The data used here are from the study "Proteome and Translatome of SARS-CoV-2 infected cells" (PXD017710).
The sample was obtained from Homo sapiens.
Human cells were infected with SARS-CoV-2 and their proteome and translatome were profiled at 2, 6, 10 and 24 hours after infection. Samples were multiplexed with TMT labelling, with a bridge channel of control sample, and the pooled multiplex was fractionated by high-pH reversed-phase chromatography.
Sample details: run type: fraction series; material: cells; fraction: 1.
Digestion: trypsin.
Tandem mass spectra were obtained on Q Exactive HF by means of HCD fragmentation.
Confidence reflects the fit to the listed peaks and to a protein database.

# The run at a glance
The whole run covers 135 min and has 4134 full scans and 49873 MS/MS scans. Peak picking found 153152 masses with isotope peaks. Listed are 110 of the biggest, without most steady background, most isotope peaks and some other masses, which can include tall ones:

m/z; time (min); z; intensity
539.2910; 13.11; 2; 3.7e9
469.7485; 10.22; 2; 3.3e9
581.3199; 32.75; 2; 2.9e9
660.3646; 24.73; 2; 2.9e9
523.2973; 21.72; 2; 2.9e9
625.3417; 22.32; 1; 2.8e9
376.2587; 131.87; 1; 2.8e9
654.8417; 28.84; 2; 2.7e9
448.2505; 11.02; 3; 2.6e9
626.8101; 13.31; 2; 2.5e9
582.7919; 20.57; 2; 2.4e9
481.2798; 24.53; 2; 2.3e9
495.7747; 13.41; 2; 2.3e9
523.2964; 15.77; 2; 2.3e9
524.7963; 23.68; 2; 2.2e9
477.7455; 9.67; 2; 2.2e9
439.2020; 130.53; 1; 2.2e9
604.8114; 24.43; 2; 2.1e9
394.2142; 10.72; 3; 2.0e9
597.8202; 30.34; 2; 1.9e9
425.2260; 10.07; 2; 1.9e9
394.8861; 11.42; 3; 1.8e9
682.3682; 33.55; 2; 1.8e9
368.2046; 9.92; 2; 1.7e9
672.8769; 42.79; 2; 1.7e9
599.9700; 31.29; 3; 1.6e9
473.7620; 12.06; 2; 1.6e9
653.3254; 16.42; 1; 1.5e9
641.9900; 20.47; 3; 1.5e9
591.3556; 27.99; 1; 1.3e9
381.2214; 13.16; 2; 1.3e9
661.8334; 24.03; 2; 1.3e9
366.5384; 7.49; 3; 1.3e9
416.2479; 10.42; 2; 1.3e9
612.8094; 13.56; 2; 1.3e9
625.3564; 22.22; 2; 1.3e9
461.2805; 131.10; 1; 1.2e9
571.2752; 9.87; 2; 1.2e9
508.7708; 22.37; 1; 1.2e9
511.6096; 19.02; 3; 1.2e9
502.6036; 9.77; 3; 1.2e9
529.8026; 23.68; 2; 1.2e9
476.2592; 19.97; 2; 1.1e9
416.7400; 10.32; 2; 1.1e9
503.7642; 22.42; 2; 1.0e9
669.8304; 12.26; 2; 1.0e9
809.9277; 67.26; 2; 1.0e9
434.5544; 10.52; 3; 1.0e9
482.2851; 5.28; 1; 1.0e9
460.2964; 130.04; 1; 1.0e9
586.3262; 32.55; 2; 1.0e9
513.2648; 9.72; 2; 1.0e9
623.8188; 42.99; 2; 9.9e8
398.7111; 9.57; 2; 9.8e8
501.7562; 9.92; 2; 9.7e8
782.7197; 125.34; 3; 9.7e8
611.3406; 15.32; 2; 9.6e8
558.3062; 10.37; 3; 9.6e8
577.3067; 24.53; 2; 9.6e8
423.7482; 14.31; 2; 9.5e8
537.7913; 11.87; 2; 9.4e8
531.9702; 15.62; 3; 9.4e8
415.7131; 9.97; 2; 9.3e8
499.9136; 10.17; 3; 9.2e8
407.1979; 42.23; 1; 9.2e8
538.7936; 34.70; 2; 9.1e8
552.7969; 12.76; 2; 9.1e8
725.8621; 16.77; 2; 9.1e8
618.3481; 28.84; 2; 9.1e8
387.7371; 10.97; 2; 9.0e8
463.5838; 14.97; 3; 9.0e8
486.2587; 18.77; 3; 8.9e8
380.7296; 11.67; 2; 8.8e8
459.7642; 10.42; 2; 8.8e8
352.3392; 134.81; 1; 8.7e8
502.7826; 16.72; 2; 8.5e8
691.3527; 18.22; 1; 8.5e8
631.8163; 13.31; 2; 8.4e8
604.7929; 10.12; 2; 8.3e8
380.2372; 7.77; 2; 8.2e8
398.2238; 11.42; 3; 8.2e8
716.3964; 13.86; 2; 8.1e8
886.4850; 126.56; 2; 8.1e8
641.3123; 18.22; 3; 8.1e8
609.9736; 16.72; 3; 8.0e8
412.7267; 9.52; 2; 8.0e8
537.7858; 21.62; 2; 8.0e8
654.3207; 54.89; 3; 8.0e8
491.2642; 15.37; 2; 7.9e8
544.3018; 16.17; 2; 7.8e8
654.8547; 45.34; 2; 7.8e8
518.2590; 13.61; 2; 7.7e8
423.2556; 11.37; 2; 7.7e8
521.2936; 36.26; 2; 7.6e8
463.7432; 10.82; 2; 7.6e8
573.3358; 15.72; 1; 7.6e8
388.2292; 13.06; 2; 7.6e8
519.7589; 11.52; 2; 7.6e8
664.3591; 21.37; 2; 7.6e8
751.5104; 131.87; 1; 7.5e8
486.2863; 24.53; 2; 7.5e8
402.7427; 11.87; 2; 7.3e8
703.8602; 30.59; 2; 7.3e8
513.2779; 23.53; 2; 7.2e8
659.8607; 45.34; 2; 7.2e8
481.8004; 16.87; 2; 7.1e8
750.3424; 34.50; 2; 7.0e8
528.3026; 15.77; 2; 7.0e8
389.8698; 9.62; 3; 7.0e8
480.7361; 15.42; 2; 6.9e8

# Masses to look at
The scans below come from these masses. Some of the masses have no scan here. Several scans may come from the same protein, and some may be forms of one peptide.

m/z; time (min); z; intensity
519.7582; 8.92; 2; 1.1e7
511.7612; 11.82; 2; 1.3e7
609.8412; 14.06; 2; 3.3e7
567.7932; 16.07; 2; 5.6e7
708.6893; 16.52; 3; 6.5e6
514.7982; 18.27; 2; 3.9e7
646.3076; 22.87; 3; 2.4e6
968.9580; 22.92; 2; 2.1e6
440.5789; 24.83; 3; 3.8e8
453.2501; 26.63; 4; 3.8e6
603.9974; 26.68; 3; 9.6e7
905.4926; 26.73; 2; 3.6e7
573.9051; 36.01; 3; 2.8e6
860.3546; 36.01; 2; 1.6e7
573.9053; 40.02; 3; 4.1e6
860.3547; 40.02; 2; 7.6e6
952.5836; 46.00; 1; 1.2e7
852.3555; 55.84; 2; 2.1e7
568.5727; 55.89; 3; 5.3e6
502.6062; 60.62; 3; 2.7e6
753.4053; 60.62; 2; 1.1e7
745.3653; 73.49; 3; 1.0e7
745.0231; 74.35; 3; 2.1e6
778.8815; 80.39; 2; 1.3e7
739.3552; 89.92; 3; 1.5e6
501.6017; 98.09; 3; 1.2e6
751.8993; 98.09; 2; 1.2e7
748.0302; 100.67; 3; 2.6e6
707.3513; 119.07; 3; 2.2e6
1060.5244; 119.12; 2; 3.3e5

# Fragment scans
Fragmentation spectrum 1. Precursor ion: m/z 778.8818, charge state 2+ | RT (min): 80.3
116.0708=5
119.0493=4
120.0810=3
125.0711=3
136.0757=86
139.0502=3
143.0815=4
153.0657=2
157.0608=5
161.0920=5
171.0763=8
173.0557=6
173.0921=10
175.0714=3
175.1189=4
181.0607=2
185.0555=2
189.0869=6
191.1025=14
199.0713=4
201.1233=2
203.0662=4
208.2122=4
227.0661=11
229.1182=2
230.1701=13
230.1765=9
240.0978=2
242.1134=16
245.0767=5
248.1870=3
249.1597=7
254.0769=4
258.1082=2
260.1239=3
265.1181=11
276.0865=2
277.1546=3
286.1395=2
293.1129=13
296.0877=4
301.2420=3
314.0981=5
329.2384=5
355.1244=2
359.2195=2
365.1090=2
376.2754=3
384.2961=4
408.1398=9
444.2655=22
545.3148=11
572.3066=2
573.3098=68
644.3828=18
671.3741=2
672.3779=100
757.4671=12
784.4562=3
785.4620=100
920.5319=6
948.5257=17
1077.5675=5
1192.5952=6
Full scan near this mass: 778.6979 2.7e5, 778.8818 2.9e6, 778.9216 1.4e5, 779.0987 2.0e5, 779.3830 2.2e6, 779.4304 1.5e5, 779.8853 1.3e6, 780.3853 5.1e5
Assignments: 191.1025 -> y2 | 329.2384 -> b1 | 444.2655 -> b2 | 573.3098 -> b3 | 672.3779 -> b4 | 785.4620 -> b5 | 948.5257 -> b6 | 1077.5675 -> b7 | 1192.5952 -> b8 | 173.0921 -> y2-H2O | 260.1239 -> y3-H2O | 301.2420 -> a1 | 545.3148 -> a3 | 644.3828 -> a4 | 757.4671 -> a5 | 920.5319 -> a6 | 157.0608 -> internal SS-H2O | 161.0920 -> internal ST-CO | 171.0763 -> internal ST-H2O | 175.0714 -> internal SS | 185.0555 -> internal DS-H2O | 189.0869 -> internal ST | 201.1233 -> internal EV-CO | 203.0662 -> internal DS | 227.0661 -> internal DE-H2O | 229.1182 -> internal EV | 245.0767 -> internal DE | 249.1597 -> internal LY-CO | 265.1181 -> internal YE-CO | 277.1546 -> internal LY | 293.1129 -> internal YE | 408.1398 -> internal YED | 136.0757 -> imm(Y) | 230.1701 -> tag ion
Putative IDs:
1) (+229.16)-VDEVLYEDSSTA, 99%
Source protein: 5-formyltetrahydrofolate cyclo-ligase (MTHFS, P49914)

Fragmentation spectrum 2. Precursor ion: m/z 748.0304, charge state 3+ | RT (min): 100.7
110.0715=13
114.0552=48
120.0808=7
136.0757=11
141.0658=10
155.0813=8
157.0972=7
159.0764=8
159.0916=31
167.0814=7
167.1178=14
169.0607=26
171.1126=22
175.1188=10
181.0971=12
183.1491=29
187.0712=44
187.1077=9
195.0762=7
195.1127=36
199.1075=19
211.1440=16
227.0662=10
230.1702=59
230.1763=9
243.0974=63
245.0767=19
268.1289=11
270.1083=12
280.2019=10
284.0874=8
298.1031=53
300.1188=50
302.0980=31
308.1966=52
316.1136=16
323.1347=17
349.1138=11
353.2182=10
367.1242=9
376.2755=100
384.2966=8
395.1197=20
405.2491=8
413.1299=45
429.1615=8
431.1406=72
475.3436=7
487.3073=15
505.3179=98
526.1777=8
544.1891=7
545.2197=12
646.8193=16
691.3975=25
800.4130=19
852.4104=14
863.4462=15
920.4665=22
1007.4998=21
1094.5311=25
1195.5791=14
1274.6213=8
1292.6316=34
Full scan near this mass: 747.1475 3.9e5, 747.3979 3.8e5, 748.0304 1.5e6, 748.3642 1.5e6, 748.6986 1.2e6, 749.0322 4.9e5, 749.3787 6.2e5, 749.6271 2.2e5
Assignments: 376.2755 -> y1 | 505.3179 -> y2 | 691.3975 -> y3 | 863.4462 -> y5 | 920.4665 -> y6 | 1007.4998 -> y7 | 1094.5311 -> y8 | 1195.5791 -> y9 | 1292.6316 -> y10 | 646.8193 -> y10++ | 800.4130 -> y13++ | 114.0552 -> b1 | 243.0974 -> b2 | 300.1188 -> b3 | 429.1615 -> b4 | 544.1891 -> b5 | 487.3073 -> y2-H2O | 1274.6213 -> y10-H2O | 526.1777 -> b5-H2O | 159.0764 -> internal EG-CO | 167.1178 -> internal PP-CO | 169.0607 -> internal EG-H2O | 171.1126 -> internal PT-CO | 181.0971 -> internal PT-H2O | 183.1491 -> internal PL-CO | 187.0712 -> internal EG | 195.1127 -> internal PP | 199.1075 -> internal PT | 211.1440 -> internal PL | 227.0662 -> internal ED-H2O | 245.0767 -> internal ED | 284.0874 -> internal GED-H2O | 298.1031 -> internal EGE-H2O | 302.0980 -> internal GED | 308.1966 -> internal PPL | 316.1136 -> internal EGE | 405.2491 -> internal PPLP | 431.1406 -> internal EGED | 545.2197 -> internal PTSSGD | 159.0916 -> imm(W) | 230.1702 -> tag ion
Putative IDs:
1) (+42.01)-AEGEDVPPLPTSSGDGWEK(+229.16), 99%
Source protein: TBC1 domain family member 23 (TBC1D23, Q9NUY8)

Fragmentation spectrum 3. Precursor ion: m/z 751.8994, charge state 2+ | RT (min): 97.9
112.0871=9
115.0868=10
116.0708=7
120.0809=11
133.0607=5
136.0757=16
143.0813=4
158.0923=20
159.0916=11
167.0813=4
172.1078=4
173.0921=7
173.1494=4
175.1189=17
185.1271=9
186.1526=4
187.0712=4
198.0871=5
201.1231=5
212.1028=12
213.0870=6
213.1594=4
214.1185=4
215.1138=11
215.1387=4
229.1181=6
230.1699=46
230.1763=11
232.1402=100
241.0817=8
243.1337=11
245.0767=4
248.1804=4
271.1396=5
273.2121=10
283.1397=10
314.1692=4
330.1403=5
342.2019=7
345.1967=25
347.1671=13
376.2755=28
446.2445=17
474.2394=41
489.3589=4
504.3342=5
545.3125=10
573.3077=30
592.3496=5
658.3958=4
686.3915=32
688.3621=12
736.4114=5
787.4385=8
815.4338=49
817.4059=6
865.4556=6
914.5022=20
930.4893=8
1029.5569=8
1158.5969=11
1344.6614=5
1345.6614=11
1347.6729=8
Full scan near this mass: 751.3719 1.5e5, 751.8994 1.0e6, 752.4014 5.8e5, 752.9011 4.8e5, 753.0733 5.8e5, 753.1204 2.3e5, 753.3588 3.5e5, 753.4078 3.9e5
Assignments: 175.1189 -> y1 | 232.1402 -> y2 | 347.1671 -> y3 | 688.3621 -> y6 | 817.4059 -> y7 | 930.4893 -> y8 | 1029.5569 -> y9 | 1158.5969 -> y10 | 345.1967 -> b1 | 474.2394 -> b2 | 573.3077 -> b3 | 686.3915 -> b4 | 815.4338 -> b5 | 914.5022 -> b6 | 158.0923 -> y1-NH3 | 215.1138 -> y2-NH3 | 330.1403 -> y3-NH3 | 446.2445 -> a2 | 545.3125 -> a3 | 658.3958 -> a4 | 787.4385 -> a5 | 201.1231 -> internal EV-CO | 213.1594 -> internal VL | 215.1387 -> internal LE-CO | 229.1181 -> internal EV | 243.1337 -> internal LE | 245.0767 -> internal ED | 342.2019 -> internal EVL | 112.0871 -> imm(R-NH3) | 230.1699 -> tag ion
Putative IDs:
1) (+229.16)-DEVLEVLEDGR, 99%
Source protein: Epidermal growth factor receptor kinase substrate 8-like protein 2 (EPS8L2, Q9H6S3)

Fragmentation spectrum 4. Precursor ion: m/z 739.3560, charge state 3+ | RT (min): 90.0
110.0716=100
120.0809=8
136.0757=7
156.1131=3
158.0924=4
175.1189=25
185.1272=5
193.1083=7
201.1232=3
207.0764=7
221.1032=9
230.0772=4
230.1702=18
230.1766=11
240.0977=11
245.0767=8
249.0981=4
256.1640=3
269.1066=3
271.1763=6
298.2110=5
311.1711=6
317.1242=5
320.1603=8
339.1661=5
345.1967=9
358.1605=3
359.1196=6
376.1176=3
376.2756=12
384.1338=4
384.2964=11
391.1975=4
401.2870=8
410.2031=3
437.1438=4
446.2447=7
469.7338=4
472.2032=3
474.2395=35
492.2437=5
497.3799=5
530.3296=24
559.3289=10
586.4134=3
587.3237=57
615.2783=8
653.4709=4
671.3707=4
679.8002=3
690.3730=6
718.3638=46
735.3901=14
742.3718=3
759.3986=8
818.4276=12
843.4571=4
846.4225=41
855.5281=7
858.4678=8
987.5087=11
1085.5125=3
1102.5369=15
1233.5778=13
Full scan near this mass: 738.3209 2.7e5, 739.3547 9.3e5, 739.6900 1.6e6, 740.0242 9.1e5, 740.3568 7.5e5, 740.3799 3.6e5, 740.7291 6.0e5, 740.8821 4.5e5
Assignments: 175.1189 -> y1 | 401.2870 -> y3 | 530.3296 -> y4 | 759.3986 -> y6 | 858.4678 -> y7 | 987.5087 -> y8 | 1102.5369 -> y9 | 1233.5778 -> y10 | 345.1967 -> b1 | 474.2395 -> b2 | 587.3237 -> b3 | 718.3638 -> b4 | 846.4225 -> b5 | 492.2437 -> b6++ | 615.2783 -> b8++ | 679.8002 -> b9++ | 158.0924 -> y1-NH3 | 271.1763 -> y2-NH3 | 742.3718 -> y6-NH3 | 1085.5125 -> y9-NH3 | 446.2447 -> a2 | 559.3289 -> a3 | 690.3730 -> a4 | 818.4276 -> a5 | 230.0772 -> internal ND | 245.0767 -> internal DE | 269.1066 -> internal HM | 358.1605 -> internal DEL | 359.1196 -> internal NDE | 376.1176 -> internal MDE | 384.1338 -> internal HMD | 472.2032 -> internal NDEL | 110.0716 -> imm(H) | 230.1702 -> tag ion
Putative IDs:
1) (+229.16)-DELMQHMDEVNDELIR, 99%
Source protein: Epidermal growth factor receptor kinase substrate 8-like protein 2 (EPS8L2, Q9H6S3)

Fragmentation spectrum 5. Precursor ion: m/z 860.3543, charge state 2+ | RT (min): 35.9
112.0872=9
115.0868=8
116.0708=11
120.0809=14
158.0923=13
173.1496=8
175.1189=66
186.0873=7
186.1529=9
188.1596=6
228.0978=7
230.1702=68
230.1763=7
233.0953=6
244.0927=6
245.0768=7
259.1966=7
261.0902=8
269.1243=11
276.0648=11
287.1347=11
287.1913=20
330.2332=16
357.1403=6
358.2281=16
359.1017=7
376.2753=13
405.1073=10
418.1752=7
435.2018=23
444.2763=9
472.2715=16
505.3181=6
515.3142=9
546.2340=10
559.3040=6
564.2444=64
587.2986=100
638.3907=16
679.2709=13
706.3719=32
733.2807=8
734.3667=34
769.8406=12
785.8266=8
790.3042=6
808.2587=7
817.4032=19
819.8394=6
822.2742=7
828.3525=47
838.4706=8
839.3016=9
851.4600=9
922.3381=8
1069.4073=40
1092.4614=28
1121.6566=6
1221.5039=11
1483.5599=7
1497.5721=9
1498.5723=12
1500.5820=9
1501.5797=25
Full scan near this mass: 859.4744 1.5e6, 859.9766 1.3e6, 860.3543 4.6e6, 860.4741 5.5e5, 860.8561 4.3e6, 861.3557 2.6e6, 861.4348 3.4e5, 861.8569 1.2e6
Assignments: 175.1189 -> y1 | 435.2018 -> y3 | 564.2444 -> y4 | 679.2709 -> y5 | 839.3016 -> y6 | 287.1913 -> b1 | 358.2281 -> b2 | 472.2715 -> b3 | 587.2986 -> b4 | 734.3667 -> b5 | 158.0923 -> y1-NH3 | 287.1347 -> y2-NH3 | 418.1752 -> y3-NH3 | 546.2340 -> y4-H2O | 822.2742 -> y6-NH3 | 922.3381 -> y7-CH4SO | 1069.4073 -> y8-CH4SO | 817.4032 -> b6-CH4SO | 1092.4614 -> b8-CH4SO | 1221.5039 -> b9-CH4SO | 259.1966 -> a1 | 330.2332 -> a2 | 444.2763 -> a3 | 559.3040 -> a4 | 706.3719 -> a5 | 828.3525 -> prec-CH4SO++ | 186.0873 -> internal AN | 233.0953 -> internal EM-CO | 245.0768 -> internal DE | 261.0902 -> internal EM | 276.0648 -> internal C(+57.02)D | 405.1073 -> internal C(+57.02)DE | 112.0872 -> imm(R-NH3) | 120.0809 -> imm(F) | 230.1702 -> tag ion
Putative IDs:
1) (+229.16)-GANDFM(+15.99)C(+57.02)DEMER, 99%
Source protein: T-complex protein 1 subunit alpha (TCP1, P17987)

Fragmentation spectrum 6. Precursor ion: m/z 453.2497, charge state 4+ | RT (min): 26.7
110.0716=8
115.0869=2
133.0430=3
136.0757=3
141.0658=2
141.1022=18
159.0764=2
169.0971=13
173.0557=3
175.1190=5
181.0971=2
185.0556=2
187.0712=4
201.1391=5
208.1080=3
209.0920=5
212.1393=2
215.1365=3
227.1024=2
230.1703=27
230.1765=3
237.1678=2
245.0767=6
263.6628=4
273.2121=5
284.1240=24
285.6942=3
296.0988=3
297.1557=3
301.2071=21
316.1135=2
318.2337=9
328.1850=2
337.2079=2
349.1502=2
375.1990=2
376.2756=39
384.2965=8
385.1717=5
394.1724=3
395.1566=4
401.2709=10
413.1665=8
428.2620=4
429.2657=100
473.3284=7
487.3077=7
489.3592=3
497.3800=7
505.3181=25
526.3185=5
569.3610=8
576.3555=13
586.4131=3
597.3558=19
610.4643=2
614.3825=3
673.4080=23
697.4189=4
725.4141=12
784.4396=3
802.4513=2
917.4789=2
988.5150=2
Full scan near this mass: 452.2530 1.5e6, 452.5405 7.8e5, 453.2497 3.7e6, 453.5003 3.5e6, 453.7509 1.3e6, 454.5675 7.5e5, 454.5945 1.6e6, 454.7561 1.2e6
Assignments: 376.2756 -> y1 | 505.3181 -> y2 | 576.3555 -> y3 | 673.4080 -> y4 | 337.2079 -> y4++ | 802.4513 -> y5 | 917.4789 -> y6 | 988.5150 -> y7 | 301.2071 -> b1 | 429.2657 -> b2 | 526.3185 -> b3 | 597.3558 -> b4 | 725.4141 -> b5 | 487.3077 -> y2-H2O | 784.4396 -> y5-H2O | 273.2121 -> a1 | 401.2709 -> a2 | 569.3610 -> a4 | 697.4189 -> a5 | 141.1022 -> internal PA-CO | 159.0764 -> internal AD-CO | 169.0971 -> internal PA | 187.0712 -> internal AD | 209.0920 -> internal EP-H2O | 227.1024 -> internal EP | 245.0767 -> internal DE | 284.1240 -> internal PAD | 297.1557 -> internal QPA | 316.1135 -> internal ADE | 413.1665 -> internal PADE | 230.1703 -> tag ion
Putative IDs:
1) (+229.16)-AQPAQPADEPAEK(+229.16), 99%
Source protein: Proteasome subunit alpha type-1 (PSMA1, P25786)

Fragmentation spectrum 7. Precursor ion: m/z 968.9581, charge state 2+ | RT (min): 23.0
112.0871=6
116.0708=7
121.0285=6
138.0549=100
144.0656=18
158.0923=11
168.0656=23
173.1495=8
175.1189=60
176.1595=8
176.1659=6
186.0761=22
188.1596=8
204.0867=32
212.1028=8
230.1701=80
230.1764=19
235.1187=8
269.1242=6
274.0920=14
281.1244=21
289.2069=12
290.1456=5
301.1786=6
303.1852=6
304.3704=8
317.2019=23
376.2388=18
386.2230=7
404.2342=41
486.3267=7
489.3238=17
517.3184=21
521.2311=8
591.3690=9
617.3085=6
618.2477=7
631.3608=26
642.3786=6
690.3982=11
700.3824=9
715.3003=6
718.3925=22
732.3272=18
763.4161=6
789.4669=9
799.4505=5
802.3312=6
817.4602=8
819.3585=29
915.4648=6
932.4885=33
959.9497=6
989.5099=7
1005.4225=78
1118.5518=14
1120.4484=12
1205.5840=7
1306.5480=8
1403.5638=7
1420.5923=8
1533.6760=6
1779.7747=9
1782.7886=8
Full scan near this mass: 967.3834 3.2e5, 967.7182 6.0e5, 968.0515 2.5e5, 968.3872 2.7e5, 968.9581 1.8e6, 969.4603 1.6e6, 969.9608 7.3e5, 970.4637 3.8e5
Assignments: 175.1189 -> y1 | 290.1456 -> y2 | 521.2311 -> y5 | 732.3272 -> y7 | 819.3585 -> y8 | 1005.4225 -> y10 | 1120.4484 -> y11 | 1306.5480 -> y13 | 1420.5923 -> y14 | 1533.6760 -> y15 | 317.2019 -> b1 | 404.2342 -> b2 | 517.3184 -> b3 | 631.3608 -> b4 | 718.3925 -> b5 | 817.4602 -> b6 | 932.4885 -> b7 | 989.5099 -> b8 | 1118.5518 -> b9 | 1205.5840 -> b10 | 158.0923 -> y1-NH3 | 618.2477 -> y6-NH3 | 715.3003 -> y7-NH3 | 802.3312 -> y8-NH3 | 1403.5638 -> y14-NH3 | 386.2230 -> b2-H2O | 700.3824 -> b5-H2O | 799.4505 -> b6-H2O | 915.4648 -> b7-NH3 | 289.2069 -> a1 | 376.2388 -> a2 | 489.3238 -> a3 | 690.3982 -> a5 | 789.4669 -> a6 | 959.9497 -> prec-H2O++ | 212.1028 -> internal PN | 269.1242 -> internal PNG | 112.0871 -> imm(R-NH3) | 230.1701 -> tag ion
Putative IDs:
1) (+229.16)-SSINSVDGESPNGSSDR, 99%
Source protein: TBC1 domain family member 23 (TBC1D23, Q9NUY8)

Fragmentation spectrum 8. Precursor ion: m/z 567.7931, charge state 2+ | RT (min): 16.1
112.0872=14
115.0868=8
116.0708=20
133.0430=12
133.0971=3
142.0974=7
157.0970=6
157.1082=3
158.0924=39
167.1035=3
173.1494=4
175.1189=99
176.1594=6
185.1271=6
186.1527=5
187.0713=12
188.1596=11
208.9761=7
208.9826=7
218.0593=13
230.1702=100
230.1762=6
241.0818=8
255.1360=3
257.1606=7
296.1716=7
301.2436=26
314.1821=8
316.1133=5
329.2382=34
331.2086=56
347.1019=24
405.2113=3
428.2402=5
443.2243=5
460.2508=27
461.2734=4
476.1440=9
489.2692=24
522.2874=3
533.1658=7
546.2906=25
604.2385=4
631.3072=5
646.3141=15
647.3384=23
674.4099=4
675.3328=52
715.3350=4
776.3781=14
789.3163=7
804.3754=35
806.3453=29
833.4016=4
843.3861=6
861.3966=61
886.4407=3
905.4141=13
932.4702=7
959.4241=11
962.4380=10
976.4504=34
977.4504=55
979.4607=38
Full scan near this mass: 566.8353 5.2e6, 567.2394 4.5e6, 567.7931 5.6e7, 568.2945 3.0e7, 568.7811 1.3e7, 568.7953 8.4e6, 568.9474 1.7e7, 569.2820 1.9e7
Assignments: 175.1189 -> y1 | 331.2086 -> y3 | 460.2508 -> y4 | 646.3141 -> y6 | 806.3453 -> y7 | 329.2382 -> b1 | 489.2692 -> b2 | 546.2906 -> b3 | 675.3328 -> b4 | 804.3754 -> b5 | 861.3966 -> b6 | 157.1082 -> y1-H2O | 158.0924 -> y1-NH3 | 257.1606 -> y2-NH3 | 314.1821 -> y3-NH3 | 443.2243 -> y4-NH3 | 789.3163 -> y7-NH3 | 843.3861 -> b6-H2O | 301.2436 -> a1 | 461.2734 -> a2 | 647.3384 -> a4 | 776.3781 -> a5 | 833.4016 -> a6 | 157.0970 -> internal GV | 187.0713 -> internal GE | 218.0593 -> internal C(+57.02)G | 316.1133 -> internal GEE | 347.1019 -> internal C(+57.02)GE | 476.1440 -> internal C(+57.02)GEE | 112.0872 -> imm(R-NH3) | 133.0430 -> imm(C(cam)) | 230.1702 -> tag ion
Putative IDs:
1) (+229.16)-VC(+57.02)GEEGVR, 99%
Source protein: Epidermal growth factor receptor kinase substrate 8-like protein 2 (EPS8L2, Q9H6S3)

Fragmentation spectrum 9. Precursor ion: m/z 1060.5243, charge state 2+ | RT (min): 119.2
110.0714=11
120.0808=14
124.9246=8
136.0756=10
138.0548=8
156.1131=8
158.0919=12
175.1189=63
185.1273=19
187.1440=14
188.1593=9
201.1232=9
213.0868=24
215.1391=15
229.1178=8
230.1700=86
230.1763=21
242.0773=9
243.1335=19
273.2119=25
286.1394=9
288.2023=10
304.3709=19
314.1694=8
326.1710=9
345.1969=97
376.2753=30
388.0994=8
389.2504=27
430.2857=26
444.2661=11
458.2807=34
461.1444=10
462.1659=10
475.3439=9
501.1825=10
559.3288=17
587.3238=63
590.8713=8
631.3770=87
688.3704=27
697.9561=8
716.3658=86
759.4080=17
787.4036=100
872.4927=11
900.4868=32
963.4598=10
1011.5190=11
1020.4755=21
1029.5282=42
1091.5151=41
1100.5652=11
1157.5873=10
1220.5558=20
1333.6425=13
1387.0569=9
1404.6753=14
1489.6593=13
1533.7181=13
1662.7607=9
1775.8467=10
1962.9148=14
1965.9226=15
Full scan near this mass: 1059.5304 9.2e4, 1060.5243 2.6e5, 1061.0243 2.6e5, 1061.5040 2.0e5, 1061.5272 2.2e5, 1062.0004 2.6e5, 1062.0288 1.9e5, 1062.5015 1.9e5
Assignments: 175.1189 -> y1 | 288.2023 -> y2 | 389.2504 -> y3 | 631.3770 -> y5 | 963.4598 -> y8 | 1020.4755 -> y9 | 1091.5151 -> y10 | 1220.5558 -> y11 | 1333.6425 -> y12 | 1404.6753 -> y13 | 1533.7181 -> y14 | 1662.7607 -> y15 | 1775.8467 -> y16 | 345.1969 -> b1 | 458.2807 -> b2 | 587.3238 -> b3 | 716.3658 -> b4 | 787.4036 -> b5 | 900.4868 -> b6 | 1029.5282 -> b7 | 1100.5652 -> b8 | 1157.5873 -> b9 | 1489.6593 -> b12 | 158.0919 -> y1-NH3 | 1011.5190 -> b7-H2O | 430.2857 -> a2 | 559.3288 -> a3 | 688.3704 -> a4 | 759.4080 -> a5 | 872.4927 -> a6 | 185.1273 -> internal AL | 187.1440 -> internal TL-CO | 201.1232 -> internal DL-CO | 215.1391 -> internal TL | 229.1178 -> internal DL | 243.1335 -> internal LE | 314.1694 -> internal EAL | 230.1700 -> tag ion
Putative IDs:
1) (+229.16)-DLEEALEAGGC(+57.02)DLETLR, 99%
Source protein: TBC1 domain family member 23 (TBC1D23, Q9NUY8)

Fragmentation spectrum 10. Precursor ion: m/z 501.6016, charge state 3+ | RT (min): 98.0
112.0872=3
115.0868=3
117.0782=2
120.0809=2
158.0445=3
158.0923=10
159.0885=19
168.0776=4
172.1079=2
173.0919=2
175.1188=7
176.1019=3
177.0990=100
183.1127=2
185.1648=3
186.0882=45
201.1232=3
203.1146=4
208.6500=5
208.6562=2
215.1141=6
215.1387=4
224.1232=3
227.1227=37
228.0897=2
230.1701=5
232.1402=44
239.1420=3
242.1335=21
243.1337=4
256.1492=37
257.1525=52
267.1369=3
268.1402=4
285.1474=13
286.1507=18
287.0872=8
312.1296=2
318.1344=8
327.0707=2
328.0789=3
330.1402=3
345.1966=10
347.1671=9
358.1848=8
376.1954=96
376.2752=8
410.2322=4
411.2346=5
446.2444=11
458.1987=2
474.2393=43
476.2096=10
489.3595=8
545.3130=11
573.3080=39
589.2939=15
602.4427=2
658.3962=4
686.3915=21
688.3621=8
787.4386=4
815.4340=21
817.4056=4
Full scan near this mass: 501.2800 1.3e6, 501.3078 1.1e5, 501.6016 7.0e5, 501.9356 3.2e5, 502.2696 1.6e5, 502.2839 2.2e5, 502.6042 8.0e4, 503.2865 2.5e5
Same neutral mass as scan 3, in a different charge state and at about the same time. The peaks in common include that scan's b3, b4, b5, y1, y2, y3, y6 and y7.
Assignments: 175.1188 -> y1 | 232.1402 -> y2 | 347.1671 -> y3 | 476.2096 -> y4 | 589.2939 -> y5 | 688.3621 -> y6 | 817.4056 -> y7 | 345.1966 -> b1 | 474.2393 -> b2 | 573.3080 -> b3 | 686.3915 -> b4 | 815.4340 -> b5 | 158.0923 -> y1-NH3 | 215.1141 -> y2-NH3 | 330.1402 -> y3-NH3 | 458.1987 -> y4-H2O | 446.2444 -> a2 | 545.3130 -> a3 | 658.3962 -> a4 | 787.4386 -> a5 | 112.0872 -> imm(R-NH3) | 230.1701 -> tag ion
Putative IDs:
1) (+229.16)-DEVLEVLEDGR, 99%
Source protein: Epidermal growth factor receptor kinase substrate 8-like protein 2 (EPS8L2, Q9H6S3)

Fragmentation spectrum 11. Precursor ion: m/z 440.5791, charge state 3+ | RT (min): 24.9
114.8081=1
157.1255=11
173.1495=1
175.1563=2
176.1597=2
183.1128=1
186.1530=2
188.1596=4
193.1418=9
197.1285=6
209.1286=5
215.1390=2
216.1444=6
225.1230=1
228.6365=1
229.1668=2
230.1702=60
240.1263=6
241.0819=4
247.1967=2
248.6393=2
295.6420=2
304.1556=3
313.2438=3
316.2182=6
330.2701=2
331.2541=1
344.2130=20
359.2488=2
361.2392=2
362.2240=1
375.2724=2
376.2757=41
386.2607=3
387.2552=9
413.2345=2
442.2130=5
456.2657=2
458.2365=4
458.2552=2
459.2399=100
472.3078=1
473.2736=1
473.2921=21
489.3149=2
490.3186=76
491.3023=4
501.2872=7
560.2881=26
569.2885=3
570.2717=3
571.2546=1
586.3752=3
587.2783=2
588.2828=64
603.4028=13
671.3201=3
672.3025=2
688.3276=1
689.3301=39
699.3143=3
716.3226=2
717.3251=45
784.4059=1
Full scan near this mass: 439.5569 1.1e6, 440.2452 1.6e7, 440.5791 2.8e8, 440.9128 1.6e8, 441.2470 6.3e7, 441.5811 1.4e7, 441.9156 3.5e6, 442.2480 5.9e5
Assignments: 376.2757 -> y1 | 490.3186 -> y2 | 603.4028 -> y3 | 344.2130 -> b1 | 459.2399 -> b2 | 588.2828 -> b3 | 717.3251 -> b4 | 359.2488 -> y1-NH3 | 472.3078 -> y2-H2O | 473.2921 -> y2-NH3 | 586.3752 -> y3-NH3 | 442.2130 -> b2-NH3 | 570.2717 -> b3-H2O | 571.2546 -> b3-NH3 | 699.3143 -> b4-H2O | 316.2182 -> a1 | 560.2881 -> a3 | 689.3301 -> a4 | 230.1702 -> tag ion
Putative IDs:
1) (+229.16)-NDEELNK(+229.16), 99%
Source protein: Histone H2AX (H2AX, P16104) (or a close relative)

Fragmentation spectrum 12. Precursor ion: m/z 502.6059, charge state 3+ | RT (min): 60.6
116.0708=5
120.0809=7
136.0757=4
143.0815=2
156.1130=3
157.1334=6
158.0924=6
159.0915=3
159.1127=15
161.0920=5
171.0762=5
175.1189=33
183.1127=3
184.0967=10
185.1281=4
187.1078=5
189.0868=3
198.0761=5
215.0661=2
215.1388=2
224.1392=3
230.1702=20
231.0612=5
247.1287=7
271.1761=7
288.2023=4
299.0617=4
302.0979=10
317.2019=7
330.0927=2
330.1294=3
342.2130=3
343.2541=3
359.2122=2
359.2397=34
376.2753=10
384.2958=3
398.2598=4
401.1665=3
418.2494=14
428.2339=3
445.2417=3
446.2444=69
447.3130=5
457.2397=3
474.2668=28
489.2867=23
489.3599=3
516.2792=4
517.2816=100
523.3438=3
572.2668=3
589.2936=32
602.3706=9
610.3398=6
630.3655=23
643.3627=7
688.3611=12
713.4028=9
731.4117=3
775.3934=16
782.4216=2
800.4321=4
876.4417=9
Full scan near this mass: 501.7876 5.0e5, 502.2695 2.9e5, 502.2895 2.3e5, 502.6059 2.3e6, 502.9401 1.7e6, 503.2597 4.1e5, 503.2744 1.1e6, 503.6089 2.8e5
Assignments: 175.1189 -> y1 | 288.2023 -> y2 | 359.2397 -> y3 | 474.2668 -> y4 | 589.2936 -> y5 | 688.3611 -> y6 | 775.3934 -> y7 | 876.4417 -> y8 | 317.2019 -> b1 | 446.2444 -> b2 | 517.2816 -> b3 | 630.3655 -> b4 | 731.4117 -> b5 | 158.0924 -> y1-NH3 | 271.1761 -> y2-NH3 | 342.2130 -> y3-NH3 | 457.2397 -> y4-NH3 | 572.2668 -> y5-NH3 | 428.2339 -> b2-H2O | 713.4028 -> b5-H2O | 800.4321 -> b6-H2O | 418.2494 -> a2 | 489.2867 -> a3 | 602.3706 -> a4 | 157.1334 -> internal AI-CO | 159.1127 -> internal SV-CO | 161.0920 -> internal TS-CO | 171.0762 -> internal TS-H2O | 185.1281 -> internal AI | 187.1078 -> internal SV | 189.0868 -> internal TS | 215.1388 -> internal IT | 231.0612 -> internal DD | 302.0979 -> internal DDA | 330.1294 -> internal VDD | 401.1665 -> internal VDDA | 230.1702 -> tag ion
Putative IDs:
1) (+229.16)-SEAITSVDDAIR, 99%
Source protein: Epidermal growth factor receptor kinase substrate 8-like protein 2 (EPS8L2, Q9H6S3)

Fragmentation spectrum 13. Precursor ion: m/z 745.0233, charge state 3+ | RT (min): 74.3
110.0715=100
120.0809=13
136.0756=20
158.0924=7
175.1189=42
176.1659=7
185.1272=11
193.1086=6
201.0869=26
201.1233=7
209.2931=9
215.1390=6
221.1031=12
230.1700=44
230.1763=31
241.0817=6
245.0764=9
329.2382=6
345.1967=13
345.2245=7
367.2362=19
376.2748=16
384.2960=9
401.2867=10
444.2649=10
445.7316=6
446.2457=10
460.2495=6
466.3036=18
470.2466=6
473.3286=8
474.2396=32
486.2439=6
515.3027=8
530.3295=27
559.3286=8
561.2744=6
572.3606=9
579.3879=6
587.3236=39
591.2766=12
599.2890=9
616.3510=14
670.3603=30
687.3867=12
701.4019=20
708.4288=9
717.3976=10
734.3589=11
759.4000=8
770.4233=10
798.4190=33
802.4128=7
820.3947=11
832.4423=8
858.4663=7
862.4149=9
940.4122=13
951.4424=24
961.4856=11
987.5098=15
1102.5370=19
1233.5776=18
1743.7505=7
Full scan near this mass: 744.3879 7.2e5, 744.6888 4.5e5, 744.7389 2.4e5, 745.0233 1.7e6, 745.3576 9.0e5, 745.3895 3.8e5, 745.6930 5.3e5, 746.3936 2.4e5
Assignments: 175.1189 -> y1 | 401.2867 -> y3 | 530.3295 -> y4 | 759.4000 -> y6 | 858.4663 -> y7 | 987.5098 -> y8 | 1102.5370 -> y9 | 1233.5776 -> y10 | 345.1967 -> b1 | 474.2396 -> b2 | 587.3236 -> b3 | 734.3589 -> b4 | 862.4149 -> b5 | 158.0924 -> y1-NH3 | 670.3603 -> b4-CH4SO | 798.4190 -> b5-CH4SO | 446.2457 -> a2 | 559.3286 -> a3 | 110.0715 -> imm(H) | 230.1700 -> tag ion
Putative IDs:
1) (+229.16)-DELM(+15.99)QHMDEVNDELIR as its M+1 isotope, 99%
Source protein: Epidermal growth factor receptor kinase substrate 8-like protein 2 (EPS8L2, Q9H6S3)

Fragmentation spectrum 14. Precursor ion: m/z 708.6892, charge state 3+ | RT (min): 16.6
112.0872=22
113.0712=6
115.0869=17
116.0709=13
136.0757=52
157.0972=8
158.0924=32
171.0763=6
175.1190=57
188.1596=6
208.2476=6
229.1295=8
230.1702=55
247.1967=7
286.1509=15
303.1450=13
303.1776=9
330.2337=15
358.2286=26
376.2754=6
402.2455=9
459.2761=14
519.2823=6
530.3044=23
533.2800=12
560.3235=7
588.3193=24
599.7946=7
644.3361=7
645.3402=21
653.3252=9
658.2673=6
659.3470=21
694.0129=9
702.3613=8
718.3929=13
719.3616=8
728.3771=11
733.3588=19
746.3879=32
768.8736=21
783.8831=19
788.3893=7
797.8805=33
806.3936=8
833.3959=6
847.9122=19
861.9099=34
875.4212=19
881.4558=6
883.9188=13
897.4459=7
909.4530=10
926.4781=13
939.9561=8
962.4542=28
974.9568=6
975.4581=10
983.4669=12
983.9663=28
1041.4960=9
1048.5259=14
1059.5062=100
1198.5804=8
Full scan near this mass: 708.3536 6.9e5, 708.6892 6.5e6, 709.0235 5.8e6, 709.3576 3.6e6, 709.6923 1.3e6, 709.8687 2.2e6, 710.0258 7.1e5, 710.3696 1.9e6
Assignments: 175.1190 -> y1 | 303.1776 -> y3 | 402.2455 -> y4 | 530.3044 -> y5 | 659.3470 -> y6 | 788.3893 -> y7 | 875.4212 -> y8 | 962.4542 -> y9 | 1059.5062 -> y10 | 768.8736 -> y14++ | 833.3959 -> y15++ | 883.9188 -> y16++ | 358.2286 -> b1 | 459.2761 -> b2 | 588.3193 -> b3 | 645.3402 -> b4 | 746.3879 -> b5 | 909.4530 -> b6 | 533.2800 -> b7++ | 733.3588 -> b11++ | 797.8805 -> b12++ | 861.9099 -> b13++ | 939.9561 -> b15++ | 158.0924 -> y1-NH3 | 229.1295 -> y2-NH3 | 286.1509 -> y3-NH3 | 1041.4960 -> y10-H2O | 1198.5804 -> y11-NH3 | 599.7946 -> y11-NH3++ | 728.3771 -> b5-H2O | 1048.5259 -> b7-NH3 | 330.2337 -> a1 | 560.3235 -> a3 | 718.3929 -> a5 | 881.4558 -> a6 | 157.0972 -> internal VG | 658.2673 -> internal PSSEEQ | 112.0872 -> imm(R-NH3) | 136.0757 -> imm(Y) | 230.1702 -> tag ion
Putative IDs:
1) (+229.16)-QTEGTYRPSSEEQVGAR, 99%
Source protein: Protein crumbs homolog 3 (CRB3, Q9BUF7)

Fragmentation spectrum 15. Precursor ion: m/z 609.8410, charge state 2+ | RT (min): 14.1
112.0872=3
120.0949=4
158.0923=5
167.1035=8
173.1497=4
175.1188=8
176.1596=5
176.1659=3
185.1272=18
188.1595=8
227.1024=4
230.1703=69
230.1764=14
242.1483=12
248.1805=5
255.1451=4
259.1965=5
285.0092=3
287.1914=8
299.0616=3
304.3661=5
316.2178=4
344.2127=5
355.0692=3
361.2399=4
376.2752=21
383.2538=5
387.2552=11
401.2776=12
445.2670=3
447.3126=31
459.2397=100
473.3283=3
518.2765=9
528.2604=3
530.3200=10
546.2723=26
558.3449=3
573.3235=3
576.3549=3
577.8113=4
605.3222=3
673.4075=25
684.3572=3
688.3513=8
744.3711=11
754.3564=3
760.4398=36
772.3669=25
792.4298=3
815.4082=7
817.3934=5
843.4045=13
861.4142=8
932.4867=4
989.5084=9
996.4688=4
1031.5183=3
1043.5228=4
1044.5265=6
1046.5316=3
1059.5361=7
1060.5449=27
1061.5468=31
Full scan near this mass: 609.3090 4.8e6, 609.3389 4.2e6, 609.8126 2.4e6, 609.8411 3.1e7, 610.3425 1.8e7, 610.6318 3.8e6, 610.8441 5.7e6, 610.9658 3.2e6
Assignments: 376.2752 -> y1 | 447.3126 -> y2 | 576.3549 -> y3 | 673.4075 -> y4 | 760.4398 -> y5 | 932.4867 -> y7 | 287.1914 -> b1 | 344.2127 -> b2 | 459.2397 -> b3 | 546.2723 -> b4 | 772.3669 -> b6 | 843.4045 -> b7 | 558.3449 -> y3-H2O | 528.2604 -> b4-H2O | 754.3564 -> b6-H2O | 259.1965 -> a1 | 316.2178 -> a2 | 518.2765 -> a4 | 744.3711 -> a6 | 815.4082 -> a7 | 227.1024 -> internal PE | 230.1703 -> tag ion
Putative IDs:
1) (+229.16)-GGDSPEAK(+229.16), 99%
Source protein: Epidermal growth factor receptor kinase substrate 8-like protein 2 (EPS8L2, Q9H6S3)

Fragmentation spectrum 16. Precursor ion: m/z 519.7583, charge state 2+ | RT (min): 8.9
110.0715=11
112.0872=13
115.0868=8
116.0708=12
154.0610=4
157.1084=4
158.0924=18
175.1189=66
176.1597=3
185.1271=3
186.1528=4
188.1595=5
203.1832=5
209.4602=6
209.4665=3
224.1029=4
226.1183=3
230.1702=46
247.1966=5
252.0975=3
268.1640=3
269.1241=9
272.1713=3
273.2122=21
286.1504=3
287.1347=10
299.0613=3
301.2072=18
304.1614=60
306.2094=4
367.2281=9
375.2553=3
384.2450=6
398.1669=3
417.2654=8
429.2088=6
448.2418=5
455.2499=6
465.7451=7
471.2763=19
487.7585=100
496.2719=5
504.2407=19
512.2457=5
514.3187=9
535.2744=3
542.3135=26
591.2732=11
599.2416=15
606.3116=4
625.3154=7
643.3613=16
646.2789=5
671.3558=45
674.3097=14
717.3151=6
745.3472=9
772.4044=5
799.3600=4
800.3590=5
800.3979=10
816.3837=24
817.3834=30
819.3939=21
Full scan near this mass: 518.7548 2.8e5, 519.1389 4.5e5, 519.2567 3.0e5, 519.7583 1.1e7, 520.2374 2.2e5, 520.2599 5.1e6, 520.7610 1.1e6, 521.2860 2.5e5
Assignments: 175.1189 -> y1 | 304.1614 -> y2 | 504.2407 -> y4 | 591.2732 -> y5 | 301.2072 -> b1 | 448.2418 -> b2 | 535.2744 -> b3 | 606.3116 -> b4 | 157.1084 -> y1-H2O | 158.0924 -> y1-NH3 | 286.1504 -> y2-H2O | 287.1347 -> y2-NH3 | 674.3097 -> y6-CH4SO | 384.2450 -> b2-CH4SO | 471.2763 -> b3-CH4SO | 542.3135 -> b4-CH4SO | 671.3558 -> b5-CH4SO | 800.3979 -> b6-CH4SO | 273.2122 -> a1 | 487.7585 -> prec-CH4SO++ | 112.0872 -> imm(R-NH3) | 230.1702 -> tag ion
Putative IDs:
1) (+229.16)-AM(+15.99)SAEER, 99%
Source protein: 5-formyltetrahydrofolate cyclo-ligase (MTHFS, P49914)

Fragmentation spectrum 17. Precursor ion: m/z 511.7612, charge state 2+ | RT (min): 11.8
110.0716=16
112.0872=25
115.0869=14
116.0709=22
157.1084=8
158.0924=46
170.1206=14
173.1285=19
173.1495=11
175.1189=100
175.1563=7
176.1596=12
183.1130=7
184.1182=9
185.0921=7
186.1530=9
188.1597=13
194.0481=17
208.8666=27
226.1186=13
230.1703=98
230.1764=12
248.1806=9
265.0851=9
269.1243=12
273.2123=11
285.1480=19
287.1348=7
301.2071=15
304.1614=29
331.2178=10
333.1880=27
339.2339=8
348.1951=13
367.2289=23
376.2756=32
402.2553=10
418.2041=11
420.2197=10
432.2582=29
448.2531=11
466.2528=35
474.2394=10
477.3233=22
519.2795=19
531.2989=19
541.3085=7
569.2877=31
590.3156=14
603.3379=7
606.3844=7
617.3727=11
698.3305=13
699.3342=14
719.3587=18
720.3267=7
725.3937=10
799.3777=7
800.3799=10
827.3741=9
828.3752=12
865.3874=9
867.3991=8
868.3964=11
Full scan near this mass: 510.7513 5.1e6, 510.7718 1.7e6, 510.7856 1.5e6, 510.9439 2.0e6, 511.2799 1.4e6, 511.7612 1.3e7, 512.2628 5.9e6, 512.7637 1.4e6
Against scan 16, the neutral mass is about 15.99 Da lighter. Recurring here: scan 16's b1, y1 and y2. Moved by the same mass: scan 16's b3 to 519.2795, b4 to 590.3156.
Assignments: 175.1189 -> y1 | 304.1614 -> y2 | 301.2071 -> b1 | 519.2795 -> b3 | 590.3156 -> b4 | 719.3587 -> b5 | 157.1084 -> y1-H2O | 158.0924 -> y1-NH3 | 287.1348 -> y2-NH3 | 273.2123 -> a1 | 112.0872 -> imm(R-NH3) | 230.1703 -> tag ion
Putative IDs:
1) (+229.16)-AMSAEER, 90%
Source protein: 5-formyltetrahydrofolate cyclo-ligase (MTHFS, P49914)

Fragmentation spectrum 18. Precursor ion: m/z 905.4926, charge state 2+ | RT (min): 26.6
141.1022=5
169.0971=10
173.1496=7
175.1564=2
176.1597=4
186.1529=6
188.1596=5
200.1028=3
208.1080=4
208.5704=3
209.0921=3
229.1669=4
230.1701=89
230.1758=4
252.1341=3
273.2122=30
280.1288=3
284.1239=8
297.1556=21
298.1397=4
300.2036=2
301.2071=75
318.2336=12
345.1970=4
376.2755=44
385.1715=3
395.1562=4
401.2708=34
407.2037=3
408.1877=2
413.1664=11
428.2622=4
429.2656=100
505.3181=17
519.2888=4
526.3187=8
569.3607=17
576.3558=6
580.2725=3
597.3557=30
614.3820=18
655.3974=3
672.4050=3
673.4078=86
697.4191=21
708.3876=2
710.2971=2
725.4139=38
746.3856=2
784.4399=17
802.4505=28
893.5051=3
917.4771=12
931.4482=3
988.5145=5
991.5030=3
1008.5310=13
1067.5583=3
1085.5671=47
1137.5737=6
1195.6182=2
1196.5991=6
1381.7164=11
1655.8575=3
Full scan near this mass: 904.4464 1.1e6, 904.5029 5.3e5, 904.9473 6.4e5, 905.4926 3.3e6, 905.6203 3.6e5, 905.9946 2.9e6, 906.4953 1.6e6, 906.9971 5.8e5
Same neutral mass as scan 6, in a different charge state and at about the same time. Shared peaks include that scan's b5, y1, y2, y3, y4, y5, y6 and y7.
Assignments: 376.2755 -> y1 | 505.3181 -> y2 | 576.3558 -> y3 | 673.4078 -> y4 | 802.4505 -> y5 | 917.4771 -> y6 | 988.5145 -> y7 | 1085.5671 -> y8 | 1381.7164 -> y11 | 301.2071 -> b1 | 429.2656 -> b2 | 526.3187 -> b3 | 597.3557 -> b4 | 725.4139 -> b5 | 893.5051 -> b7 | 1008.5310 -> b8 | 1137.5737 -> b9 | 655.3974 -> y4-H2O | 784.4399 -> y5-H2O | 1067.5583 -> y8-H2O | 1195.6182 -> y9-H2O | 1196.5991 -> y9-NH3 | 746.3856 -> y12-H2O++ | 708.3876 -> b5-NH3 | 991.5030 -> b8-NH3 | 273.2122 -> a1 | 401.2708 -> a2 | 569.3607 -> a4 | 697.4191 -> a5 | 141.1022 -> internal PA-CO | 169.0971 -> internal PA | 200.1028 -> internal AQ | 280.1288 -> internal EPA-H2O | 284.1239 -> internal PAD | 297.1556 -> internal QPA | 298.1397 -> internal EPA | 413.1664 -> internal PADE | 580.2725 -> internal PAQPAD | 230.1701 -> tag ion
Putative IDs:
1) (+229.16)-AQPAQPADEPAEK(+229.16), 99%
Source protein: Proteasome subunit alpha type-1 (PSMA1, P25786)

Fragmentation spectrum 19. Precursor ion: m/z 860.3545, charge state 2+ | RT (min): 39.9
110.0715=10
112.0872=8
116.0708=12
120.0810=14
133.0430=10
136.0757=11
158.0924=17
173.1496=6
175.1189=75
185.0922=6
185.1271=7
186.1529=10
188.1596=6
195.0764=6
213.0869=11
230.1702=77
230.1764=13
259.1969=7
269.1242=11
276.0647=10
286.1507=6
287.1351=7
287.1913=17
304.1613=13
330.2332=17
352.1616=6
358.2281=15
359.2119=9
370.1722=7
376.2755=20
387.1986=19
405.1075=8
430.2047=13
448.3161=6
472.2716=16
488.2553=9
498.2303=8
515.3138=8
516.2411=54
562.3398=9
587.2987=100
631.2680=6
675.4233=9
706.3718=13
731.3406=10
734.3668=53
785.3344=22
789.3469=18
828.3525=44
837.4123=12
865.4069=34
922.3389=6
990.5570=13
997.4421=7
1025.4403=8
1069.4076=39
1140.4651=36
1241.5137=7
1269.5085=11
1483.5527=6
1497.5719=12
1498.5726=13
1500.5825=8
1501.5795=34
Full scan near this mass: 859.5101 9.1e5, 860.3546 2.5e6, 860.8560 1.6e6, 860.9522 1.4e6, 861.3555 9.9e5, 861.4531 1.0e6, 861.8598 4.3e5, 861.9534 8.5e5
Same precursor as scan 5, but 4 min later. A modification may sit on another residue here, which would move the fragments between the two sites. Recurring here: scan 5's b1, b2, b3, b4, b5 and y1.
Assignments: 175.1189 -> y1 | 304.1613 -> y2 | 287.1913 -> b1 | 358.2281 -> b2 | 472.2716 -> b3 | 587.2987 -> b4 | 734.3668 -> b5 | 865.4069 -> b6 | 1025.4403 -> b7 | 1140.4651 -> b8 | 1269.5085 -> b9 | 158.0924 -> y1-NH3 | 286.1507 -> y2-H2O | 287.1351 -> y2-NH3 | 387.1986 -> y3-CH4SO | 516.2411 -> y4-CH4SO | 631.2680 -> y5-CH4SO | 922.3389 -> y7-CH4SO | 1069.4076 -> y8-CH4SO | 259.1969 -> a1 | 330.2332 -> a2 | 706.3718 -> a5 | 837.4123 -> a6 | 997.4421 -> a7 | 1241.5137 -> a9 | 828.3525 -> prec-CH4SO++ | 276.0647 -> internal C(+57.02)D | 405.1075 -> internal C(+57.02)DE | 112.0872 -> imm(R-NH3) | 120.0810 -> imm(F) | 133.0430 -> imm(C(cam)) | 230.1702 -> tag ion
Putative IDs:
1) (+229.16)-GANDFMC(+57.02)DEM(+15.99)ER, 99%
Source protein: T-complex protein 1 subunit alpha (TCP1, P17987)

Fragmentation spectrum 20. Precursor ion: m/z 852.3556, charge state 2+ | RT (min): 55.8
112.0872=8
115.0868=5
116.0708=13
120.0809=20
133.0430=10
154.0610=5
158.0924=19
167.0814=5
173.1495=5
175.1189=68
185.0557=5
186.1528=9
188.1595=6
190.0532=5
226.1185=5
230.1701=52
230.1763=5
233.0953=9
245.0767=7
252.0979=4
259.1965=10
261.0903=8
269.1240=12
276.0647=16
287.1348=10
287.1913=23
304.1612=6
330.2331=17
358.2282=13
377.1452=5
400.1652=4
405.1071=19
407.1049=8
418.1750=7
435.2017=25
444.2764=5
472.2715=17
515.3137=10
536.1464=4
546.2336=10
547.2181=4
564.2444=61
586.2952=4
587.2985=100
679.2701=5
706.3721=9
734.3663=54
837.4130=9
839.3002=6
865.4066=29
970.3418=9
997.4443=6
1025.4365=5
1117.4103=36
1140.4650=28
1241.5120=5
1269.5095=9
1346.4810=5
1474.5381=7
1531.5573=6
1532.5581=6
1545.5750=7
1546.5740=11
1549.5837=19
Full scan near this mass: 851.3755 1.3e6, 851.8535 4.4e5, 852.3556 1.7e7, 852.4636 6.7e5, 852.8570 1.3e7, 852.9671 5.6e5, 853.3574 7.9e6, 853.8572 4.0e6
Relative to scan 5, this peptide measures about 16.00 Da lighter. Shared peaks include that scan's b3, b4, b5, y1, y3, y4, y5 and y6.
Assignments: 175.1189 -> y1 | 304.1612 -> y2 | 435.2017 -> y3 | 564.2444 -> y4 | 679.2701 -> y5 | 839.3002 -> y6 | 970.3418 -> y7 | 1117.4103 -> y8 | 1346.4810 -> y10 | 287.1913 -> b1 | 358.2282 -> b2 | 472.2715 -> b3 | 587.2985 -> b4 | 734.3663 -> b5 | 865.4066 -> b6 | 1025.4365 -> b7 | 1140.4650 -> b8 | 1269.5095 -> b9 | 158.0924 -> y1-NH3 | 287.1348 -> y2-NH3 | 418.1750 -> y3-NH3 | 546.2336 -> y4-H2O | 547.2181 -> y4-NH3 | 259.1965 -> a1 | 330.2331 -> a2 | 444.2764 -> a3 | 706.3721 -> a5 | 837.4130 -> a6 | 997.4443 -> a7 | 1241.5120 -> a9 | 233.0953 -> internal EM-CO | 245.0767 -> internal DE | 261.0903 -> internal EM | 276.0647 -> internal C(+57.02)D | 377.1452 -> internal NDF | 405.1071 -> internal C(+57.02)DE | 407.1049 -> internal MC(+57.02)D | 536.1464 -> internal MC(+57.02)DE | 112.0872 -> imm(R-NH3) | 120.0809 -> imm(F) | 133.0430 -> imm(C(cam)) | 230.1701 -> tag ion
Putative IDs:
1) (+229.16)-GANDFMC(+57.02)DEMER, 99%
Source protein: T-complex protein 1 subunit alpha (TCP1, P17987)

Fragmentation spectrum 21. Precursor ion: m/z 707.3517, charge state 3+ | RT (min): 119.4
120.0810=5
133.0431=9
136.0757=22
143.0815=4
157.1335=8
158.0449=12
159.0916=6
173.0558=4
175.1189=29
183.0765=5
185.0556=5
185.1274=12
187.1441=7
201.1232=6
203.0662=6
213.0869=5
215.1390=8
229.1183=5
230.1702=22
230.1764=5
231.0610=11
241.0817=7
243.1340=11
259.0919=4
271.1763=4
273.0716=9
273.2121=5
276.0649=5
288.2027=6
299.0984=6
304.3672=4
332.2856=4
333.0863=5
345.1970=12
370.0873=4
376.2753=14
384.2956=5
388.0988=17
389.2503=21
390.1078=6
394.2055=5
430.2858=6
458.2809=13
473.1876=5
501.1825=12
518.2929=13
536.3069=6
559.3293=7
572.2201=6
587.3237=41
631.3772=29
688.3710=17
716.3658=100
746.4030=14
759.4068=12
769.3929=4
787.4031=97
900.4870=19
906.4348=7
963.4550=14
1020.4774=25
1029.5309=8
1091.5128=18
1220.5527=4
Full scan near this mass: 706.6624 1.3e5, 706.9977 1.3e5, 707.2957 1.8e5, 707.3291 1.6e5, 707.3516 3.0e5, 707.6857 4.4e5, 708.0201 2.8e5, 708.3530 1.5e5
The same neutral mass as scan 9, at another charge and at about the same time. Recurring here: that scan's y1, y2, y3, y5, y8, y9, y10 and y11.
Assignments: 175.1189 -> y1 | 288.2027 -> y2 | 389.2503 -> y3 | 518.2929 -> y4 | 631.3772 -> y5 | 746.4030 -> y6 | 906.4348 -> y7 | 963.4550 -> y8 | 1020.4774 -> y9 | 1091.5128 -> y10 | 1220.5527 -> y11 | 345.1970 -> b1 | 458.2809 -> b2 | 587.3237 -> b3 | 716.3658 -> b4 | 787.4031 -> b5 | 900.4870 -> b6 | 1029.5309 -> b7 | 271.1763 -> y2-NH3 | 769.3929 -> b5-H2O | 430.2858 -> a2 | 559.3293 -> a3 | 688.3710 -> a4 | 759.4068 -> a5 | 157.1335 -> internal AL-CO | 185.1274 -> internal AL | 187.1441 -> internal TL-CO | 201.1232 -> internal DL-CO | 215.1390 -> internal TL | 229.1183 -> internal DL | 241.0817 -> internal EE-H2O | 243.1340 -> internal LE | 259.0919 -> internal EE | 276.0649 -> internal C(+57.02)D | 333.0863 -> internal GC(+57.02)D | 390.1078 -> internal GGC(+57.02)D | 133.0431 -> imm(C(cam)) | 230.1702 -> tag ion
Putative IDs:
1) (+229.16)-DLEEALEAGGC(+57.02)DLETLR, 99%
Source protein: TBC1 domain family member 23 (TBC1D23, Q9NUY8)

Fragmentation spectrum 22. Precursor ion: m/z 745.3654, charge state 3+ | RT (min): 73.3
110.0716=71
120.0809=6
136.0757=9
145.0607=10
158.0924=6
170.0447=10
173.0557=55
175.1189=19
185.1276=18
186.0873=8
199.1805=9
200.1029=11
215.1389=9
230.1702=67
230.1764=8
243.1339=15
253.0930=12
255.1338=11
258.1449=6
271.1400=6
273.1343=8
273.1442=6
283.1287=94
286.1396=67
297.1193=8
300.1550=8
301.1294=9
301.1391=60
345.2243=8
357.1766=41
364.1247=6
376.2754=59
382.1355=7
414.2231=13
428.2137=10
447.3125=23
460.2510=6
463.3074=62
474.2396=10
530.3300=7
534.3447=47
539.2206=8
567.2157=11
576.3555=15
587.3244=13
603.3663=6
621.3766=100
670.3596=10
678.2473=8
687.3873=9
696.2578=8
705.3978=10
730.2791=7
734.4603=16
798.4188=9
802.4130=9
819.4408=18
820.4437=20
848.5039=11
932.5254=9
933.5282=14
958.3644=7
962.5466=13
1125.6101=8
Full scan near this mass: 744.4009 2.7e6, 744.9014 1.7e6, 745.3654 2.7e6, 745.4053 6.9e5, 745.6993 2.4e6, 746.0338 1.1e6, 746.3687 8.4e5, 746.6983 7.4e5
Assignments: no ion series assigned
Putative IDs: no peptide assigned

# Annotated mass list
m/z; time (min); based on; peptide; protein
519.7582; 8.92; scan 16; (+229.16)-AM(+15.99)SAEER; MTHFS
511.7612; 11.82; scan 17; (+229.16)-AMSAEER; MTHFS
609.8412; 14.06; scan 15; (+229.16)-GGDSPEAK(+229.16); EPS8L2
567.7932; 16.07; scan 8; (+229.16)-VC(+57.02)GEEGVR; EPS8L2
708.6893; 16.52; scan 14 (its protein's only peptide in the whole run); (+229.16)-QTEGTYRPSSEEQVGAR; CRB3 (rests on one peptide)
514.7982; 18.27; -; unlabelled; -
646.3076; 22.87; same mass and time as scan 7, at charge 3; (+229.16)-SSINSVDGESPNGSSDR; TBC1D23
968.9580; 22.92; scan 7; (+229.16)-SSINSVDGESPNGSSDR; TBC1D23
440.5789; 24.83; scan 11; (+229.16)-NDEELNK(+229.16); H2AX (or a close relative)
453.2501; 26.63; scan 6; (+229.16)-AQPAQPADEPAEK(+229.16); PSMA1
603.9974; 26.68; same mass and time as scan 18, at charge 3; (+229.16)-AQPAQPADEPAEK(+229.16); PSMA1
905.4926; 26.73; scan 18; (+229.16)-AQPAQPADEPAEK(+229.16); PSMA1
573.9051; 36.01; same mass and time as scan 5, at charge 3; (+229.16)-GANDFM(+15.99)C(+57.02)DEMER; TCP1
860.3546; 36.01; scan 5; (+229.16)-GANDFM(+15.99)C(+57.02)DEMER; TCP1
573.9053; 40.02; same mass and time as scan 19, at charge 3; (+229.16)-GANDFMC(+57.02)DEM(+15.99)ER; TCP1
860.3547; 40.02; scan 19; (+229.16)-GANDFMC(+57.02)DEM(+15.99)ER; TCP1
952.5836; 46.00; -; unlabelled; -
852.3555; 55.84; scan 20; (+229.16)-GANDFMC(+57.02)DEMER; TCP1
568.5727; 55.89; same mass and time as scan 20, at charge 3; (+229.16)-GANDFMC(+57.02)DEMER; TCP1
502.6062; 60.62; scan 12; (+229.16)-SEAITSVDDAIR; EPS8L2
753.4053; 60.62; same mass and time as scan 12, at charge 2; (+229.16)-SEAITSVDDAIR; EPS8L2
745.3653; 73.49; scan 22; unlabelled; -
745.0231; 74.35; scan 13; (+229.16)-DELM(+15.99)QHMDEVNDELIR as its M+1 isotope; EPS8L2
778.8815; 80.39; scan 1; (+229.16)-VDEVLYEDSSTA; MTHFS
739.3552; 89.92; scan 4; (+229.16)-DELMQHMDEVNDELIR; EPS8L2
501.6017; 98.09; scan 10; (+229.16)-DEVLEVLEDGR; EPS8L2
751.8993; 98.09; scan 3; (+229.16)-DEVLEVLEDGR; EPS8L2
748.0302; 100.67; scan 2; (+42.01)-AEGEDVPPLPTSSGDGWEK(+229.16); TBC1D23
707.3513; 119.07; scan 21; (+229.16)-DLEEALEAGGC(+57.02)DLETLR; TBC1D23
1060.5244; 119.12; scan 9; (+229.16)-DLEEALEAGGC(+57.02)DLETLR; TBC1D23

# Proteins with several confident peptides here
- Scans 1, 16 and 17: 2 peptides of 5-formyltetrahydrofolate cyclo-ligase (MTHFS, P49914). These scans cover residues 23-29 and 192-203 of its 203 residues.
- Scans 2, 7, 9 and 21: 3 peptides of TBC1 domain family member 23 (TBC1D23, Q9NUY8). These scans cover residues 2-37 and 465-481 of its 699 residues.
- Scans 3, 4, 8, 10, 12, 13 and 15: 5 peptides of Epidermal growth factor receptor kinase substrate 8-like protein 2 (EPS8L2, Q9H6S3). These scans cover residues 65-76, 214-221, 516-526, 584-599 and 669-676 of its 715 residues.